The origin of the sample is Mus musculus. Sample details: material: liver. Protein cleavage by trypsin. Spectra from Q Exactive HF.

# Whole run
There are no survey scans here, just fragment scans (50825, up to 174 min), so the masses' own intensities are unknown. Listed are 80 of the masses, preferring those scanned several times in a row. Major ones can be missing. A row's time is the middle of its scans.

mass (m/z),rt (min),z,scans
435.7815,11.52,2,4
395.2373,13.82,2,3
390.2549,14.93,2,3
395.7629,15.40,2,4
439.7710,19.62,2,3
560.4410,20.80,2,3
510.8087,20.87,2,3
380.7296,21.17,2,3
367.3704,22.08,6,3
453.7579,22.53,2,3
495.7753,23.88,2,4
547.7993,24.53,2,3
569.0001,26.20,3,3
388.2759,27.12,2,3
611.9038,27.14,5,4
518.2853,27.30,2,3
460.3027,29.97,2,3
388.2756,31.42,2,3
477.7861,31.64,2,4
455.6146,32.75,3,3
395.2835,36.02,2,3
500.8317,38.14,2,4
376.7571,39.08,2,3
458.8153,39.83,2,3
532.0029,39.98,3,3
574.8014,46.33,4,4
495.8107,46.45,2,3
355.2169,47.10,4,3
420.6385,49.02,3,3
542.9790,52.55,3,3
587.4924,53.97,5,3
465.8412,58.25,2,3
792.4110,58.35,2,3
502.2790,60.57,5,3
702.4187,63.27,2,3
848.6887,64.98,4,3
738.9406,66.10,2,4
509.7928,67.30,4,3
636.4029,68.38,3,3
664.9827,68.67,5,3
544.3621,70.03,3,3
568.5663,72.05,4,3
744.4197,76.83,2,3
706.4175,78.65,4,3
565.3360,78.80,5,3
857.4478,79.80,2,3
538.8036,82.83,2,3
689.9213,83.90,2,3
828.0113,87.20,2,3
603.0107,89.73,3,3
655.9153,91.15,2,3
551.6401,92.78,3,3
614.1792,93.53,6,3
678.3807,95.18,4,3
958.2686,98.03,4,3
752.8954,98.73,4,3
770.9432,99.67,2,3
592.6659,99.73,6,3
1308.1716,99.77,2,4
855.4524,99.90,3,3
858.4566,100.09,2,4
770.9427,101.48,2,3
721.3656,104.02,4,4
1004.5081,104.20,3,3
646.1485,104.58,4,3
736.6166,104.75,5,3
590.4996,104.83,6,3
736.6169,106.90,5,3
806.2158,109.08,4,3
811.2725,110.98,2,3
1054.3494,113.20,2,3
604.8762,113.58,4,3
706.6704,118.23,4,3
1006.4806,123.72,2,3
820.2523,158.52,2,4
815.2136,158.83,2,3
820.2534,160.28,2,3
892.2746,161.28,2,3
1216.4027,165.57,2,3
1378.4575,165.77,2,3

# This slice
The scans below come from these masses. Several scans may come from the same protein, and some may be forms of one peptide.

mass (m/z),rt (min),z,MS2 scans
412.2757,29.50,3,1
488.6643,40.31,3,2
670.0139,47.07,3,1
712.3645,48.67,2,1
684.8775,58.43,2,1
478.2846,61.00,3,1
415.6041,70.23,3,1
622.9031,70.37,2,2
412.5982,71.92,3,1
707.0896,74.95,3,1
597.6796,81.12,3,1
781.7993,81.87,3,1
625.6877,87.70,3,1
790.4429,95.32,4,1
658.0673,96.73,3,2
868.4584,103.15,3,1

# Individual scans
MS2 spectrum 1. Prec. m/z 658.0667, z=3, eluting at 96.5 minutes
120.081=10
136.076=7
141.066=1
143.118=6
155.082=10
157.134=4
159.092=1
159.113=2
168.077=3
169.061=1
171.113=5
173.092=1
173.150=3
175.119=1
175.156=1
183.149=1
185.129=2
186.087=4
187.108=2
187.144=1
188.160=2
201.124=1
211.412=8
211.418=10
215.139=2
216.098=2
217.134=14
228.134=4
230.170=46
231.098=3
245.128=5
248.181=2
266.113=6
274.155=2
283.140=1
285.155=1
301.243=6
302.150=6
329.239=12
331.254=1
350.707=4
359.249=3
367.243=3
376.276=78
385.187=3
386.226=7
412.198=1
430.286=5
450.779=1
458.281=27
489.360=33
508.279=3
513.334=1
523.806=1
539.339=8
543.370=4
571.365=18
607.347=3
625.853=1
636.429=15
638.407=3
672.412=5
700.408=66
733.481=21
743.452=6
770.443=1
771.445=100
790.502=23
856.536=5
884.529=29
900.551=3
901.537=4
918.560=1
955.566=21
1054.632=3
Interpretation: (+229.16)-VEIEAIAVQGPFIK(+229.16)
Estimated probability: 0.99
From: 2-iminobutanoate/2-iminopropanoate deaminase (Rida, P52760)
Assignments: imm F = 120.08, internal AV-28 = 143.12, internal GP = 155.08, internal AI-28 = 157.13, internal AV = 171.11, internal AI = 185.13, internal QG = 186.09, internal PF-28 = 217.13, internal VQ = 228.13, intact tag = 230.17, internal PF = 245.13, internal QGP = 283.14, internal VQG = 285.16, a1 = 301.24, internal GPF = 302.15, b1 = 329.24, y1-17 = 359.25, y4^2 = 367.24, y1 = 376.28, a2 = 430.29, b2 = 458.28, y2 = 489.36, a3 = 543.37, b3 = 571.37, y3 = 636.43, a4 = 672.41, b4 = 700.41, y4 = 733.48, a5 = 743.45, b5 = 771.45, y5 = 790.50, a6 = 856.54, b6 = 884.53, y6-17 = 901.54, y6 = 918.56, b7 = 955.57, b8 = 1054.63

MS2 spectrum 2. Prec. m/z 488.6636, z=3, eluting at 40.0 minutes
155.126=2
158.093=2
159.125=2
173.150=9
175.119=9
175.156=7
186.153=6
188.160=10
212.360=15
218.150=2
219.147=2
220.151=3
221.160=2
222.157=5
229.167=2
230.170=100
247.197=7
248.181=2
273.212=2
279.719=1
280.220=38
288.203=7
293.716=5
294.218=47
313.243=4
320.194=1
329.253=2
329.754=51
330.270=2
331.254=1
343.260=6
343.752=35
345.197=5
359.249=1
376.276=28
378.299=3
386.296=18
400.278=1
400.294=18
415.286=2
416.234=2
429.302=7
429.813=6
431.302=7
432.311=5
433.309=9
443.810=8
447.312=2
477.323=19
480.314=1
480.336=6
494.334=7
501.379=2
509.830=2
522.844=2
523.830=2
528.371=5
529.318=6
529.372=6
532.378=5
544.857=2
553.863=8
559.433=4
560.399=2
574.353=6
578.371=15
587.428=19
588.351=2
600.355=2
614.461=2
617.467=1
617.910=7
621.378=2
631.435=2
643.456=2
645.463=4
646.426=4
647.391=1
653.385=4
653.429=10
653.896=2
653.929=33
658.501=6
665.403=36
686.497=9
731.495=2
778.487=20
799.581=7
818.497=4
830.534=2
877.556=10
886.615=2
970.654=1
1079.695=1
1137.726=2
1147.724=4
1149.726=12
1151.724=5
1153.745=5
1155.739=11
Interpretation: (+229.16)-K(+229.16)VISTTK(+229.16)
Estimated probability: 0.99
From: 2-iminobutanoate/2-iminopropanoate deaminase (Rida, P52760) (or a close relative)
Assignments: intact tag = 230.17, b1^2 = 294.22, b2^2 = 343.75, y1-17 = 359.25, y1 = 376.28, b3^2 = 400.29, b4^2 = 443.81, y2 = 477.32, b5^2 = 494.33, b6^2 = 544.86, a1 = 559.43, y3 = 578.37, b1 = 587.43, y4-18 = 647.39, a2 = 658.50, y4 = 665.40, b2 = 686.50, y5 = 778.49, b3 = 799.58, y6 = 877.56, b4 = 886.62

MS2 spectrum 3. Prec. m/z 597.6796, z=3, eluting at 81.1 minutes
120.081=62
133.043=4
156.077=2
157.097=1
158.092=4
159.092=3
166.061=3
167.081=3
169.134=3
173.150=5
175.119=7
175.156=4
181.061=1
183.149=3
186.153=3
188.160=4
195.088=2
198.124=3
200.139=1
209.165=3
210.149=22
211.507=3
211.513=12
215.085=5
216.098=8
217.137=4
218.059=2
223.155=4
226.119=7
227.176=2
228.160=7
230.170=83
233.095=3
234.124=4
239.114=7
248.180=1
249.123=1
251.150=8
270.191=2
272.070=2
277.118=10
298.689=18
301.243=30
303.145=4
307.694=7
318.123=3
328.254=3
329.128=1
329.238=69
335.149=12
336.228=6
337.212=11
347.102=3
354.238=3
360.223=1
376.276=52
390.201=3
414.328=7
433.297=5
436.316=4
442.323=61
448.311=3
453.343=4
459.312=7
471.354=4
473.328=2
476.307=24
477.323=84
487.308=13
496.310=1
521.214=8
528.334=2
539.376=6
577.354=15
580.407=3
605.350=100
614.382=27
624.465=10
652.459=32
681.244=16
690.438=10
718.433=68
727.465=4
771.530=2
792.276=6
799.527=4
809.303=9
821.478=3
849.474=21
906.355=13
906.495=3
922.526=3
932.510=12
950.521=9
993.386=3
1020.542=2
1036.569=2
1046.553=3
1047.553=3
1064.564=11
Interpretation: (+229.16)-VFELMTNLHTK(+229.16)
Estimated probability: 0.99
From: Proteasome activator complex subunit 1 (Psme1, P97371)
Assignments: imm F = 120.08, internal MT-18 = 215.09, internal TN = 216.10, internal LH-28 = 223.16, intact tag = 230.17, internal MT = 233.10, internal HT = 239.11, internal FE-28 = 249.12, internal LH = 251.15, internal FE = 277.12, y3-18^2 = 298.69, a1 = 301.24, y3^2 = 307.69, b1 = 329.24, y1 = 376.28, internal FEL = 390.20, a2 = 448.31, y2-18 = 459.31, b2 = 476.31, y2 = 477.32, a3 = 577.35, b3 = 605.35, y3 = 614.38, a4 = 690.44, b4 = 718.43, y4 = 727.47, a5 = 821.48, b5 = 849.47, a6 = 922.53, b6-18 = 932.51, b6 = 950.52, a7 = 1036.57, b7-18 = 1046.55, b7-18 isotope = 1047.55, b7 = 1064.56
Probably co-isolated: (+229.16)-VIPLFSPQC(+57.02)GEC(+57.02)R, charge 3, m/z 597.97; its peaks: y1 = 175.12, y2 = 335.15, b2 = 442.32, y4 = 521.21, b3 = 539.38, b4 = 652.46, y5 = 681.24, b5 = 799.53, y6 = 809.30, y7 = 906.36, y8 = 993.39

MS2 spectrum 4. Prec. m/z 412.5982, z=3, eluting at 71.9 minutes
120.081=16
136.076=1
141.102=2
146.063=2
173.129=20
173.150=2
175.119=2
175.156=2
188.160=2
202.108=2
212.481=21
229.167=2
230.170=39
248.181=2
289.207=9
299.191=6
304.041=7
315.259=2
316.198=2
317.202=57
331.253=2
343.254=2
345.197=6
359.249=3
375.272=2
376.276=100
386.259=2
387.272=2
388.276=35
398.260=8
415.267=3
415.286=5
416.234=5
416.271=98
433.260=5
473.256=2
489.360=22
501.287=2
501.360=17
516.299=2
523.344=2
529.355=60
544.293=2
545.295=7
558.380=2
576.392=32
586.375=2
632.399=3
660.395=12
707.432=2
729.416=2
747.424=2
Interpretation: (+229.16)-SVLMSLK(+229.16)
Estimated probability: 0.99
From: Clathrin light chain B (Cltb, Q6IRU5)
Assignments: intact tag = 230.17, a1 = 289.21, b1 = 317.20, y1-17 = 359.25, y1 = 376.28, a2 = 388.28, b2-18 = 398.26, b2 = 416.27, y2 = 489.36, a3 = 501.36, b3 = 529.36, y3-18 = 558.38, y3 = 576.39, a4 = 632.40, b4 = 660.40, y4 = 707.43, b5-18 = 729.42, b5 = 747.42

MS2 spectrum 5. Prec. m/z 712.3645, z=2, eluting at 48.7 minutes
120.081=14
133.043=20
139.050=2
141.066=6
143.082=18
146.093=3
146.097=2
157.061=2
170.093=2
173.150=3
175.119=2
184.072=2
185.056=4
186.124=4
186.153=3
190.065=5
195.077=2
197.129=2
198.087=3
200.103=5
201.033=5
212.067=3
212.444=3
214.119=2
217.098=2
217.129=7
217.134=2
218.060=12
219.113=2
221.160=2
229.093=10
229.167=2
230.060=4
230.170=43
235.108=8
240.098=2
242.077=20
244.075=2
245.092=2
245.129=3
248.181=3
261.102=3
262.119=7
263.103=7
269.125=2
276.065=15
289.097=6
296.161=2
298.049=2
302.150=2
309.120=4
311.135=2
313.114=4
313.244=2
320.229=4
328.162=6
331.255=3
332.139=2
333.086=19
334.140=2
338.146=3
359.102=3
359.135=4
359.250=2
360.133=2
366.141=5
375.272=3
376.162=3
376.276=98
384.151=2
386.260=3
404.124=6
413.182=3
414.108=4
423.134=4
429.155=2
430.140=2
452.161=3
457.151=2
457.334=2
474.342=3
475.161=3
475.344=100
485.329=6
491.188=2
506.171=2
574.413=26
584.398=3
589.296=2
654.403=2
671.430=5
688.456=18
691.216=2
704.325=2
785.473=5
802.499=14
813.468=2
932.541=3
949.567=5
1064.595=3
Interpretation: AAGC(+57.02)DFNNVVK(+229.16)
Estimated probability: 0.99
From: 2-iminobutanoate/2-iminopropanoate deaminase (Rida, P52760)
Assignments: imm F = 120.08, imm C(cam) = 133.04, b2 = 143.08, internal NV-28 = 186.12, internal GC(+57.02)-28 = 190.07, b3 = 200.10, internal NV = 214.12, internal GC(+57.02) = 218.06, internal NN = 229.09, intact tag = 230.17, internal DF-28 = 235.11, internal FN = 262.12, internal DF = 263.10, internal C(+57.02)D = 276.07, internal AGC(+57.02) = 289.10, internal NNV = 328.16, a4 = 332.14, internal GC(+57.02)D = 333.09, y1-17 = 359.25, b4 = 360.13, internal FNN = 376.16, y1 = 376.28, internal AGC(+57.02)D = 404.12, internal C(+57.02)DF = 423.13, b5-18 = 457.15, y2-18 = 457.33, b5 = 475.16, y2 = 475.34, internal DFNN = 491.19, y3 = 574.41, y4-17 = 671.43, y4 = 688.46, y5-17 = 785.47, y5 = 802.50, y6-17 = 932.54, y6 = 949.57, y7 = 1064.60

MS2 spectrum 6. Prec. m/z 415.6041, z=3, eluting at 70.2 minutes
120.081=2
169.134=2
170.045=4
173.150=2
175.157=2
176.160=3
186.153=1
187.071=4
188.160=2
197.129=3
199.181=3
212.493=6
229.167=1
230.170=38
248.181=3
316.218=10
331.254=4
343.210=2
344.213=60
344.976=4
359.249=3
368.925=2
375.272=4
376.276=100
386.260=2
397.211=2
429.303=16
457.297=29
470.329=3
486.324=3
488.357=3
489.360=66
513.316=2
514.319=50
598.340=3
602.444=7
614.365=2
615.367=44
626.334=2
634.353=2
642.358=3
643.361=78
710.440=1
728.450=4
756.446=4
Interpretation: (+229.16)-NLGEILK(+229.16)
Estimated probability: 0.95
From: 2-iminobutanoate/2-iminopropanoate deaminase (Rida, P52760) (or a close relative)
Assignments: internal GE = 187.07, intact tag = 230.17, a1 = 316.22, b1 = 344.21, y1-17 = 359.25, y1 = 376.28, a2 = 429.30, b2 = 457.30, a3 = 486.32, y2 = 489.36, b3 = 514.32, y3 = 602.44, a4 = 615.37, b4-17 = 626.33, b4 = 643.36, a5 = 728.45, b5 = 756.45

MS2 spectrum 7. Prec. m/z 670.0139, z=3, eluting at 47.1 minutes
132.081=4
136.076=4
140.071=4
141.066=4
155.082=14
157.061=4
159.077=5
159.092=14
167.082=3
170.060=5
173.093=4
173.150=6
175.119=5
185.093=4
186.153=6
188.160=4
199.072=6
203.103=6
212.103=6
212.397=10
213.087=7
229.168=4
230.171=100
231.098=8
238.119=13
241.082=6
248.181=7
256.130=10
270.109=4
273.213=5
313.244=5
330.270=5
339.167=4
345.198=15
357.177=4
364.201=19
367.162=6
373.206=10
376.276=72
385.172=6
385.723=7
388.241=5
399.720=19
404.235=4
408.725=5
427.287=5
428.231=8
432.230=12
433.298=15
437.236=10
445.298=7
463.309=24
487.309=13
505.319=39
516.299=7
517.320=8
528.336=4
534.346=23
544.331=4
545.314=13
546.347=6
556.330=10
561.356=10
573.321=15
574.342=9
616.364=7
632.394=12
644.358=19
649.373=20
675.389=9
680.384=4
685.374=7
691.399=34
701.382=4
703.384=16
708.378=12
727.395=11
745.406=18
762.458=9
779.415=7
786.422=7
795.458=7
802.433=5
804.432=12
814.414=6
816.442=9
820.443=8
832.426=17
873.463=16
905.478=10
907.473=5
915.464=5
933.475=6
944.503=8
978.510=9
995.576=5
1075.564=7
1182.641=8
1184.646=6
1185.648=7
Interpretation: ESK(+229.16)EETPGTEWEK(+229.16)
Estimated probability: 0.99
From: Clathrin light chain B (Cltb, Q6IRU5)
Assignments: imm W = 159.09, b2-18 = 199.07, intact tag = 230.17, internal TPG-18 = 238.12, internal TPG = 256.13, internal TPGT = 357.18, y1 = 376.28, internal ETPG = 385.17, y2-18 = 487.31, y2 = 505.32, a3 = 546.35, b3-18 = 556.33, b3 = 574.34, a4 = 675.39, b4-18 = 685.37, y3 = 691.40, b4 = 703.38, y4-18 = 802.43, a5 = 804.43, b5-18 = 814.41, y4 = 820.44, b5 = 832.43, a6 = 905.48, b6-18 = 915.46, b6 = 933.48, y6 = 978.51, y7 = 1075.56

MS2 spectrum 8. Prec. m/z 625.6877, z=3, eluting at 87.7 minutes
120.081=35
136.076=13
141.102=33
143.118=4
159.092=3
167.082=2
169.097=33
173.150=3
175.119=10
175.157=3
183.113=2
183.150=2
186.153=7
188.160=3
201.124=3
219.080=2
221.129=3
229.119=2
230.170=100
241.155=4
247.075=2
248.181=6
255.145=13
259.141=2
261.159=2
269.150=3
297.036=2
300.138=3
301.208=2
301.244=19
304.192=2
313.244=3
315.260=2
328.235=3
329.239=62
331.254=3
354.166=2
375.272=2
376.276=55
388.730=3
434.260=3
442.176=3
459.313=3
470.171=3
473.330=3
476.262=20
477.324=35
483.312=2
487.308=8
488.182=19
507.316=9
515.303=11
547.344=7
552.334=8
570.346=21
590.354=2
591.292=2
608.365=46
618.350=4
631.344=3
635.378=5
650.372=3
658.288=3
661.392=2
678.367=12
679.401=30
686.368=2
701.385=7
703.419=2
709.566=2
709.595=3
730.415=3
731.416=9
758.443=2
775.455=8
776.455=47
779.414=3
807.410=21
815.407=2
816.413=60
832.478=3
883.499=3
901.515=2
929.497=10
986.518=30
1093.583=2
Interpretation: (+229.16)-VPGSMDLGIPAMTK(+229.16)
Estimated probability: 0.99
From: Group XIIB secretory phospholipase A2-like protein (Pla2g12b, Q99P27)
Assignments: internal PA-28 = 141.10, internal PA = 169.10, internal DL-28 = 201.12, internal SM = 219.08, internal DL = 229.12, intact tag = 230.17, internal MD = 247.08, internal PAM = 300.14, a1 = 301.24, b1 = 329.24, y1 = 376.28, y5^2 = 388.73, y2-18 = 459.31, y2 = 477.32, b3 = 483.31, internal PGSMD = 488.18, b4-18 = 552.33, b4 = 570.35, y3-18 = 590.35, y3 = 608.37, y4-18 = 661.39, y4 = 679.40, b5 = 701.39, y5-18 = 758.44, y5 = 776.46, b6 = 816.41, b7 = 929.50, b8 = 986.52

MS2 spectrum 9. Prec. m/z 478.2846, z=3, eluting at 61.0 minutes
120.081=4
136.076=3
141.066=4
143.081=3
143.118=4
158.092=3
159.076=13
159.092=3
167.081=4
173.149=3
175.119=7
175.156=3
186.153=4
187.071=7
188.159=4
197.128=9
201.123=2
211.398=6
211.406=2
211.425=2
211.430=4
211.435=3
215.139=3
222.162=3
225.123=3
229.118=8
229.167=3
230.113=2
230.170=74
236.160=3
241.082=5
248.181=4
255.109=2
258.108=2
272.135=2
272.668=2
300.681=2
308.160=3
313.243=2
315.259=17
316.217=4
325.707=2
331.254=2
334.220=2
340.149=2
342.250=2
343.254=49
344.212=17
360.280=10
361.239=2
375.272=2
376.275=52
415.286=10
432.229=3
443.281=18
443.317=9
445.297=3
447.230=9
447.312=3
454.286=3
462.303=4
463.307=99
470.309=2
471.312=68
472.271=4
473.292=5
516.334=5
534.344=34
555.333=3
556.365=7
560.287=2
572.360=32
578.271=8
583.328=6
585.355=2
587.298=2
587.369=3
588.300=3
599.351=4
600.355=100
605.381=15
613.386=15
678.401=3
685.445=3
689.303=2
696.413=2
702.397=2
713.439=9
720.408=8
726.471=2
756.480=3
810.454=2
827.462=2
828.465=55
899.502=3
Interpretation: (+229.16)-LQELDAASK(+229.16)
Estimated probability: 0.99
From: Clathrin light chain B (Cltb, Q6IRU5)
Assignments: internal AS-18 = 141.07, internal AA = 143.08, internal AS = 159.08, internal DA = 187.07, internal LD-28 = 201.12, internal LD = 229.12, internal AAS = 230.11, intact tag = 230.17, internal QE = 258.11, a1 = 315.26, b1 = 343.25, y1 = 376.28, a2 = 443.32, y2-18 = 445.30, b2-17 = 454.29, y2 = 463.31, b2 = 471.31, y3-18 = 516.33, y3 = 534.34, a3 = 572.36, b3-17 = 583.33, y4-18 = 587.37, b3 = 600.36, y4 = 605.38, a4 = 685.45, b4-17 = 696.41, y5-18 = 702.40, b4 = 713.44, y5 = 720.41, b5-18 = 810.45, b5 = 828.47, b6 = 899.50

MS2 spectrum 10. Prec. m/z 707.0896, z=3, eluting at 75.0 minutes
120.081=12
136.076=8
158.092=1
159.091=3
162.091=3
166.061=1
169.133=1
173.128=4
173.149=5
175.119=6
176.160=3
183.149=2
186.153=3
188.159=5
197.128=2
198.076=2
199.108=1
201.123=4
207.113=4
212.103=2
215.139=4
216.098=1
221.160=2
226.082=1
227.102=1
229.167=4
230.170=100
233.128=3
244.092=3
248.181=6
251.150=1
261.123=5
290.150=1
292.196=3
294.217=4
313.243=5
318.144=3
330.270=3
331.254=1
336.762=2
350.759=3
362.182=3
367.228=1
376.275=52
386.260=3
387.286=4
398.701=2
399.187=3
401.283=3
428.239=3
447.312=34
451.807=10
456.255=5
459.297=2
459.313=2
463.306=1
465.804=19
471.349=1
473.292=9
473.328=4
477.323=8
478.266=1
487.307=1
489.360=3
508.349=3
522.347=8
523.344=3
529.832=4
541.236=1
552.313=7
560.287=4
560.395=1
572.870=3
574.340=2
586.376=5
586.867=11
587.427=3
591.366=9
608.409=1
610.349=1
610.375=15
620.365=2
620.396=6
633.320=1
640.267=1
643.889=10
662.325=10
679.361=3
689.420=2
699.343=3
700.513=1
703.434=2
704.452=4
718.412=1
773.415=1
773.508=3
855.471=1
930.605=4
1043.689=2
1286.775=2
Interpretation: (+229.16)-K(+229.16)LTELENELNTK(+229.16)
Estimated probability: 0.99
From: Afadin (Afdn, Q9QZQ1)
Assignments: intact tag = 230.17, b1^2 = 294.22, b2^2 = 350.76, y1 = 376.28, b3^2 = 401.28, y2-18 = 459.31, b4^2 = 465.80, y2 = 477.32, b5^2 = 522.35, y3-17 = 574.34, b6^2 = 586.87, b1 = 587.43, y3 = 591.37, b7^2 = 643.89, b2 = 700.51, y4 = 704.45, b4 = 930.61, b5 = 1043.69, b7 = 1286.78

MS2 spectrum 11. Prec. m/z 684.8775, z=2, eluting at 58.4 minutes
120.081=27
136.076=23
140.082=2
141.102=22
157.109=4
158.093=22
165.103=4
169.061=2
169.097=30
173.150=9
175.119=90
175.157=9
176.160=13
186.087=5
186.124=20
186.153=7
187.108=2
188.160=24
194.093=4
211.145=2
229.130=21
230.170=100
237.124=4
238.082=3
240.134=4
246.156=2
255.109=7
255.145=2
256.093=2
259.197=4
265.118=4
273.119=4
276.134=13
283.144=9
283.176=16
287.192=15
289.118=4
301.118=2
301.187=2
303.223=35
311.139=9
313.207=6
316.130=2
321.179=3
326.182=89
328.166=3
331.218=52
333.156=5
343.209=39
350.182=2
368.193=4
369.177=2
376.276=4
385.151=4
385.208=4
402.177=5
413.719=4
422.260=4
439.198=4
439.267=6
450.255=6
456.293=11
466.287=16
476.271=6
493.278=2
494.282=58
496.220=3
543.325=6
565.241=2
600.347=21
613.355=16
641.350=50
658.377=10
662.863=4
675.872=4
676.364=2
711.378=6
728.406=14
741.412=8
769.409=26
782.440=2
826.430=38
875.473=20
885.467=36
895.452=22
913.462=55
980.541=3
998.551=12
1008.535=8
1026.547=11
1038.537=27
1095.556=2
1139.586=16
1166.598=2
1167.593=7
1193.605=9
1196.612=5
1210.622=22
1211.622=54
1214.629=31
Interpretation: (+229.16)-TYFQGSLPAR
Estimated probability: 0.99
From: 2-iminobutanoate/2-iminopropanoate deaminase (Rida, P52760)
Assignments: imm F = 120.08, imm Y = 136.08, internal PA-28 = 141.10, y1-18 = 157.11, y1-17 = 158.09, internal PA = 169.10, y1 = 175.12, internal QG = 186.09, internal LP = 211.15, y2-17 = 229.13, intact tag = 230.17, y2 = 246.16, internal QGS-18 = 255.11, internal QGS = 273.12, internal FQ = 276.13, internal YF-28 = 283.14, a1 = 303.22, internal YF = 311.14, y3-17 = 326.18, b1 = 331.22, internal FQG = 333.16, y3 = 343.21, internal YFQ = 439.20, y4-17 = 439.27, y4 = 456.29, a2 = 466.29, b2-18 = 476.27, b2 = 494.28, internal YFQG = 496.22, y5 = 543.33, y6 = 600.35, a3 = 613.36, b3 = 641.35, prec-18^2 = 675.87, prec-17^2 = 676.36, y7-17 = 711.38, y7 = 728.41, a4 = 741.41, b4 = 769.41, b5 = 826.43, y8 = 875.47, a6 = 885.47, b6-18 = 895.45, b6 = 913.46, a7 = 998.55, b7-18 = 1008.54, b7 = 1026.55, y9 = 1038.54

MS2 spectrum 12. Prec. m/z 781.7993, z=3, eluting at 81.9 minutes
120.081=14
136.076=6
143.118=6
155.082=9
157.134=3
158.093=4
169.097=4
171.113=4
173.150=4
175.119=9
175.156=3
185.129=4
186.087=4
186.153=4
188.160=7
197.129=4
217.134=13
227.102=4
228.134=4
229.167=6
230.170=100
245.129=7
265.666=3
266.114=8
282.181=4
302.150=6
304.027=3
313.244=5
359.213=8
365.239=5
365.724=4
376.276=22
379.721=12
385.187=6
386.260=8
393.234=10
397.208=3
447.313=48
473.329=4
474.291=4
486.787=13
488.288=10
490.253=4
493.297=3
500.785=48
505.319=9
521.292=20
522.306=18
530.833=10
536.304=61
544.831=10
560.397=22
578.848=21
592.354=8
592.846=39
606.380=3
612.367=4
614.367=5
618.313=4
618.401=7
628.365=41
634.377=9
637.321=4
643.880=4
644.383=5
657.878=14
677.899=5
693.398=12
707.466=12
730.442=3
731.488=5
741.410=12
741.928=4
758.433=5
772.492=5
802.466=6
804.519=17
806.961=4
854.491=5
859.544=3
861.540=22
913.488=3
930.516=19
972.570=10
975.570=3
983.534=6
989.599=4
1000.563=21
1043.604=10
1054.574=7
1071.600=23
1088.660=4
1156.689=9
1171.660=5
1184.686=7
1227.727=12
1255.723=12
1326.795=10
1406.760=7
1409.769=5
Interpretation: (+229.16)-GSRVEIEAIAVQGPFIK(+229.16)A
Estimated probability: 0.99
From: 2-iminobutanoate/2-iminopropanoate deaminase (Rida, P52760)
Assignments: imm F = 120.08, internal AV-28 = 143.12, internal GP = 155.08, internal AI-28 = 157.13, internal QG-28 = 158.09, internal AV = 171.11, internal AI = 185.13, internal QG = 186.09, internal PF-28 = 217.13, internal VQ = 228.13, intact tag = 230.17, internal PF = 245.13, b3^2 = 265.67, internal GPF = 302.15, b5^2 = 379.72, y2 = 447.31, y7-17^2 = 486.79, b7^2 = 500.79, b8^2 = 536.30, y3 = 560.40, b9^2 = 592.85, b4-17 = 612.37, b10^2 = 628.37, b11^2 = 677.90, y4 = 707.47, a5 = 730.44, b5-17 = 741.41, b12^2 = 741.93, b5 = 758.43, y5 = 804.52, b6-17 = 854.49, y6 = 861.54, y7-17 = 972.57, b7-17 = 983.53, y7 = 989.60, b7 = 1000.56, a8 = 1043.60, b8-17 = 1054.57, b8 = 1071.60, y8 = 1088.66, a9 = 1156.69, b9 = 1184.69, a10 = 1227.73, b10 = 1255.72, y11-17 = 1326.80

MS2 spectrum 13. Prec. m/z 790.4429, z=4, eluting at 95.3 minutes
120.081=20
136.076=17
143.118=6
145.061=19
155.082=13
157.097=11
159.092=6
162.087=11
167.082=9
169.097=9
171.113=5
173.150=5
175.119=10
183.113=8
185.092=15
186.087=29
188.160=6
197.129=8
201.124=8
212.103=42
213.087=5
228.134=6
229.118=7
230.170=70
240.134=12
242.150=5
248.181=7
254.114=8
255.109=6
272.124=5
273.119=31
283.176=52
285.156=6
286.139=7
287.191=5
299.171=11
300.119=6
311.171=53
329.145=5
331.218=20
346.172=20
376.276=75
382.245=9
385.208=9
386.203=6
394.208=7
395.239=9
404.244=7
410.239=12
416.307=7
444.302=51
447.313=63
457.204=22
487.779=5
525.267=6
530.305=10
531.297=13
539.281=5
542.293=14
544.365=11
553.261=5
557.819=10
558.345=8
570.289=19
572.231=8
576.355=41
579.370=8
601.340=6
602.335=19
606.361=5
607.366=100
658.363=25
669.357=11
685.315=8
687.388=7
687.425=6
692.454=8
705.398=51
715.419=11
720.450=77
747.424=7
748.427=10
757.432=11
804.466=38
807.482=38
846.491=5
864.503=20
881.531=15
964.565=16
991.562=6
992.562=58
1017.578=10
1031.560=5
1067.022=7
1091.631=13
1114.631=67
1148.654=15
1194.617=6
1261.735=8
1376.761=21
Interpretation: (+229.16)-TIYISGQVGLDPSSGQLVPGGVVEEAK(+229.16)
Estimated probability: 0.99
From: 2-iminobutanoate/2-iminopropanoate deaminase (Rida, P52760)
Assignments: imm Y = 136.08, internal GL-28 = 143.12, internal SG = 145.06, internal PG = 155.08, internal VG = 157.10, internal PS-18 = 167.08, internal GL = 171.11, internal IS-18 = 183.11, internal PS = 185.09, internal GQ = 186.09, internal VP = 197.13, internal IS = 201.12, internal PGG = 212.10, internal DP = 213.09, internal QV = 228.13, internal LD = 229.12, intact tag = 230.17, internal QL = 242.15, internal PSS-18 = 254.11, internal SGQ-18 = 255.11, internal PSS = 272.12, internal SGQ = 273.12, internal GQV = 285.16, internal GLD = 286.14, internal GQL = 299.17, internal DPS = 300.12, internal VPGG = 311.17, internal PSSG = 329.15, b1 = 331.22, y1 = 376.28, internal VGLD = 385.21, internal ISGQ = 386.20, internal PGGVV = 410.24, a2 = 416.31, b2 = 444.30, y2 = 447.31, internal PSSGQ = 457.20, internal PGGVVE = 539.28, y9^2 = 557.82, y3-18 = 558.35, internal PSSGQL = 570.29, y3 = 576.36, a3 = 579.37, b3 = 607.37, y4-18 = 687.39, a4 = 692.45, y4 = 705.40, b4 = 720.45, y13-18^2 = 747.42, y5 = 804.47, b5 = 807.48, b6-18 = 846.49, b6 = 864.50, a7 = 964.57, b7 = 992.56, y8 = 1017.58, b8 = 1091.63, y9 = 1114.63, b9 = 1148.65, b10 = 1261.74, b11 = 1376.76

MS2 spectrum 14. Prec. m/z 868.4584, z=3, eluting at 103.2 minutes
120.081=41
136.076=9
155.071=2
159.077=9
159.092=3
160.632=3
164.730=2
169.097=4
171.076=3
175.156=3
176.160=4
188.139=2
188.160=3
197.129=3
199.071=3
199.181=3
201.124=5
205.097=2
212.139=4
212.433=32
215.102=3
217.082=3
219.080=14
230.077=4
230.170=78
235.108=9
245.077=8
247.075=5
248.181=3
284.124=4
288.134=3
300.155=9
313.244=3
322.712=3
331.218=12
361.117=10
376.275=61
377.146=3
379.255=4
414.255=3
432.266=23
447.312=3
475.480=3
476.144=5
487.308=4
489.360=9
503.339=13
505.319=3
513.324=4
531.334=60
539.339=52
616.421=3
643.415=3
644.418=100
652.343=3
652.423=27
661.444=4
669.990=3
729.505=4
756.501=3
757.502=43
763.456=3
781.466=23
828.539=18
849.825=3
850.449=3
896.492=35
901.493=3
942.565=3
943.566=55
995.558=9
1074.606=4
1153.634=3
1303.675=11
Interpretation: (+229.16)-TTVLLADMNDFGTVN(+0.98)EIYK(+229.16)
Estimated probability: 0.99
From: 2-iminobutanoate/2-iminopropanoate deaminase (Rida, P52760)
Assignments: imm F = 120.08, imm Y = 136.08, internal GT = 159.08, internal TV = 201.12, internal FG = 205.10, internal VN(+0.98) = 215.10, internal N(+0.98)E-28 = 217.08, internal DM-28 = 219.08, internal ND = 230.08, intact tag = 230.17, internal N(+0.98)E = 245.08, internal DM = 247.08, internal LAD = 300.16, b1 = 331.22, internal DMN = 361.12, y1 = 376.28, internal NDF = 377.15, b2-18 = 414.26, b2 = 432.27, internal DMND = 476.14, a3 = 503.34, b3-18 = 513.32, b3 = 531.33, y2 = 539.34, a4 = 616.42, b4 = 644.42, y3 = 652.42, a5 = 729.51, b5 = 757.50, y4-18 = 763.46, y4 = 781.47, b6 = 828.54, y5 = 896.49, b7 = 943.57, y6 = 995.56, b8 = 1074.61, y8 = 1153.63, b10 = 1303.68

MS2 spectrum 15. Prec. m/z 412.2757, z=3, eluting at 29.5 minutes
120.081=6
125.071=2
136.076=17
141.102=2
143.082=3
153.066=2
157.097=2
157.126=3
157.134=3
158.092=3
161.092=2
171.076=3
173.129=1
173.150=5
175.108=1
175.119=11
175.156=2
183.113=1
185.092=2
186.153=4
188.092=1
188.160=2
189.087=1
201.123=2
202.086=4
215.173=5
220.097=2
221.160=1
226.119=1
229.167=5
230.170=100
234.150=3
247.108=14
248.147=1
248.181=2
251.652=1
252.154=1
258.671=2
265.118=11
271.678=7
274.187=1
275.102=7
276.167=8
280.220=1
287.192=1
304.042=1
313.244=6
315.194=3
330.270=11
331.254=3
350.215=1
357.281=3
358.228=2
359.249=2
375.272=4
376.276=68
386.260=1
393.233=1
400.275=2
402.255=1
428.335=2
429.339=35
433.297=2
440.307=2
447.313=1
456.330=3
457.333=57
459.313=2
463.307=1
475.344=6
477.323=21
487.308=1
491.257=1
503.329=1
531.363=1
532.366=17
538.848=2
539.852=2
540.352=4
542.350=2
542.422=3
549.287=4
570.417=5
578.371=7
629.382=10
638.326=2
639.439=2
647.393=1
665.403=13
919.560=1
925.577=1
Relative to scan 2, this peptide measures about 229.16 Da lighter. The peaks in common include that scan's y1, y2, y3 and y4. Moved by the same mass: that scan's b2 to 457.33, b3 to 570.42.
Interpretation: K(+229.16)VISTTK(+229.16)
Estimated probability: 0.80
Competing matches: anything else - 0.20
From: 2-iminobutanoate/2-iminopropanoate deaminase (Rida, P52760) (or a close relative), if the peptide is right
Assignments: internal ST-28 = 161.09, internal ST-18 = 171.08, internal IS-28 = 173.13, internal IS-18 = 183.11, internal ST = 189.09, internal IS = 201.12, intact tag = 230.17, a1 = 330.27, y1-17 = 359.25, y1 = 376.28, a2 = 429.34, b2-17 = 440.31, b2 = 457.33, y2-18 = 459.31, y2 = 477.32, a3 = 542.42, b3 = 570.42, y3 = 578.37, b4-18 = 639.44, y4-18 = 647.39, y4 = 665.40

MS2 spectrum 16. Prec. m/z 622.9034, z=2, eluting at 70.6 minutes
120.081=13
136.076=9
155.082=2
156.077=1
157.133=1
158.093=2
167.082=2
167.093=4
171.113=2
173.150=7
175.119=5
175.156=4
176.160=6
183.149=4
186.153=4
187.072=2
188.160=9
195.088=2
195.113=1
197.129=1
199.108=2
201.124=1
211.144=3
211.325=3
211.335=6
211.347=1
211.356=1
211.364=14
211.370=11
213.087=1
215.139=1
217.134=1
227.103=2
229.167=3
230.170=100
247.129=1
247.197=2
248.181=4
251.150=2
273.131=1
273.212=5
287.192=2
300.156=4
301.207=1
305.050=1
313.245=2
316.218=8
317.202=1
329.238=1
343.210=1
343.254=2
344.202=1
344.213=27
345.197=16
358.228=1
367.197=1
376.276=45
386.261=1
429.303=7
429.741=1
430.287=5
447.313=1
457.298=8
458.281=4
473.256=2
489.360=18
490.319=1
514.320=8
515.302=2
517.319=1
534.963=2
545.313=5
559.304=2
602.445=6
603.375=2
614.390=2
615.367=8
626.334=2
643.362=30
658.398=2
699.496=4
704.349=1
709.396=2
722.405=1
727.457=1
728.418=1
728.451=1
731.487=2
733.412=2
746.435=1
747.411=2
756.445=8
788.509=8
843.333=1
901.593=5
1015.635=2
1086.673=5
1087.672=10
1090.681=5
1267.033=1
Same neutral mass as scan 6, in a different charge state and at about the same time. The peaks in common include scan 6's b1, b2, b3, b4, b5, y1, y2 and y3.
Interpretation: (+229.16)-NLGEILK(+229.16)
Estimated probability: 0.95
From: 2-iminobutanoate/2-iminopropanoate deaminase (Rida, P52760) (or a close relative)
Assignments: intact tag = 230.17, internal LGE = 300.16, a1 = 316.22, b1 = 344.21, y1 = 376.28, a2 = 429.30, b2 = 457.30, y2 = 489.36, b3 = 514.32, y3 = 602.45, prec-17^2 = 614.39, a4 = 615.37, b4-17 = 626.33, b4 = 643.36, a5 = 728.45, y4 = 731.49, b5 = 756.45, y5 = 788.51, y6 = 901.59

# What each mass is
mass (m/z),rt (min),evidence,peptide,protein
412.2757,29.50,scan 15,K(+229.16)VISTTK(+229.16) (uncertain),"Rida (or a close relative), if the peptide is right"
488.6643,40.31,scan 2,(+229.16)-K(+229.16)VISTTK(+229.16),Rida (or a close relative)
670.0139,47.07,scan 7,ESK(+229.16)EETPGTEWEK(+229.16),Cltb
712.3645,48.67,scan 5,AAGC(+57.02)DFNNVVK(+229.16),Rida
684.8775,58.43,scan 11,(+229.16)-TYFQGSLPAR,Rida
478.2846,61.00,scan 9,(+229.16)-LQELDAASK(+229.16),Cltb
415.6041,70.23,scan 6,(+229.16)-NLGEILK(+229.16),Rida (or a close relative)
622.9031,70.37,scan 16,(+229.16)-NLGEILK(+229.16),Rida (or a close relative)
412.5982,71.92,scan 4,(+229.16)-SVLMSLK(+229.16),Cltb
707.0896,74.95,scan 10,(+229.16)-K(+229.16)LTELENELNTK(+229.16),Afdn
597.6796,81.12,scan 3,(+229.16)-VFELMTNLHTK(+229.16),Psme1
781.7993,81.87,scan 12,(+229.16)-GSRVEIEAIAVQGPFIK(+229.16)A,Rida
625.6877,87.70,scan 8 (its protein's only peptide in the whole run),(+229.16)-VPGSMDLGIPAMTK(+229.16),Pla2g12b (rests on one peptide)
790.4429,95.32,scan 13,(+229.16)-TIYISGQVGLDPSSGQLVPGGVVEEAK(+229.16),Rida
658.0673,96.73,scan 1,(+229.16)-VEIEAIAVQGPFIK(+229.16),Rida
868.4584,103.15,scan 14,(+229.16)-TTVLLADMNDFGTVN(+0.98)EIYK(+229.16),Rida

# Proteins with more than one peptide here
- Scans 1, 2, 5, 6, 11, 12, 13, 14 and 16: 8 peptides of 2-iminobutanoate/2-iminopropanoate deaminase (Rida, P52760). These scans cover residues 7-13, 30-56, 61-107 and 118-135 of its 135 residues. 2 of the peptides could also come from a close relative. Scan 15 may belong here too.
- Scans 4, 7 and 9: 3 peptides of Clathrin light chain B (Cltb, Q6IRU5). These scans cover residues 114-122, 182-194 and 217-223 of its 229 residues.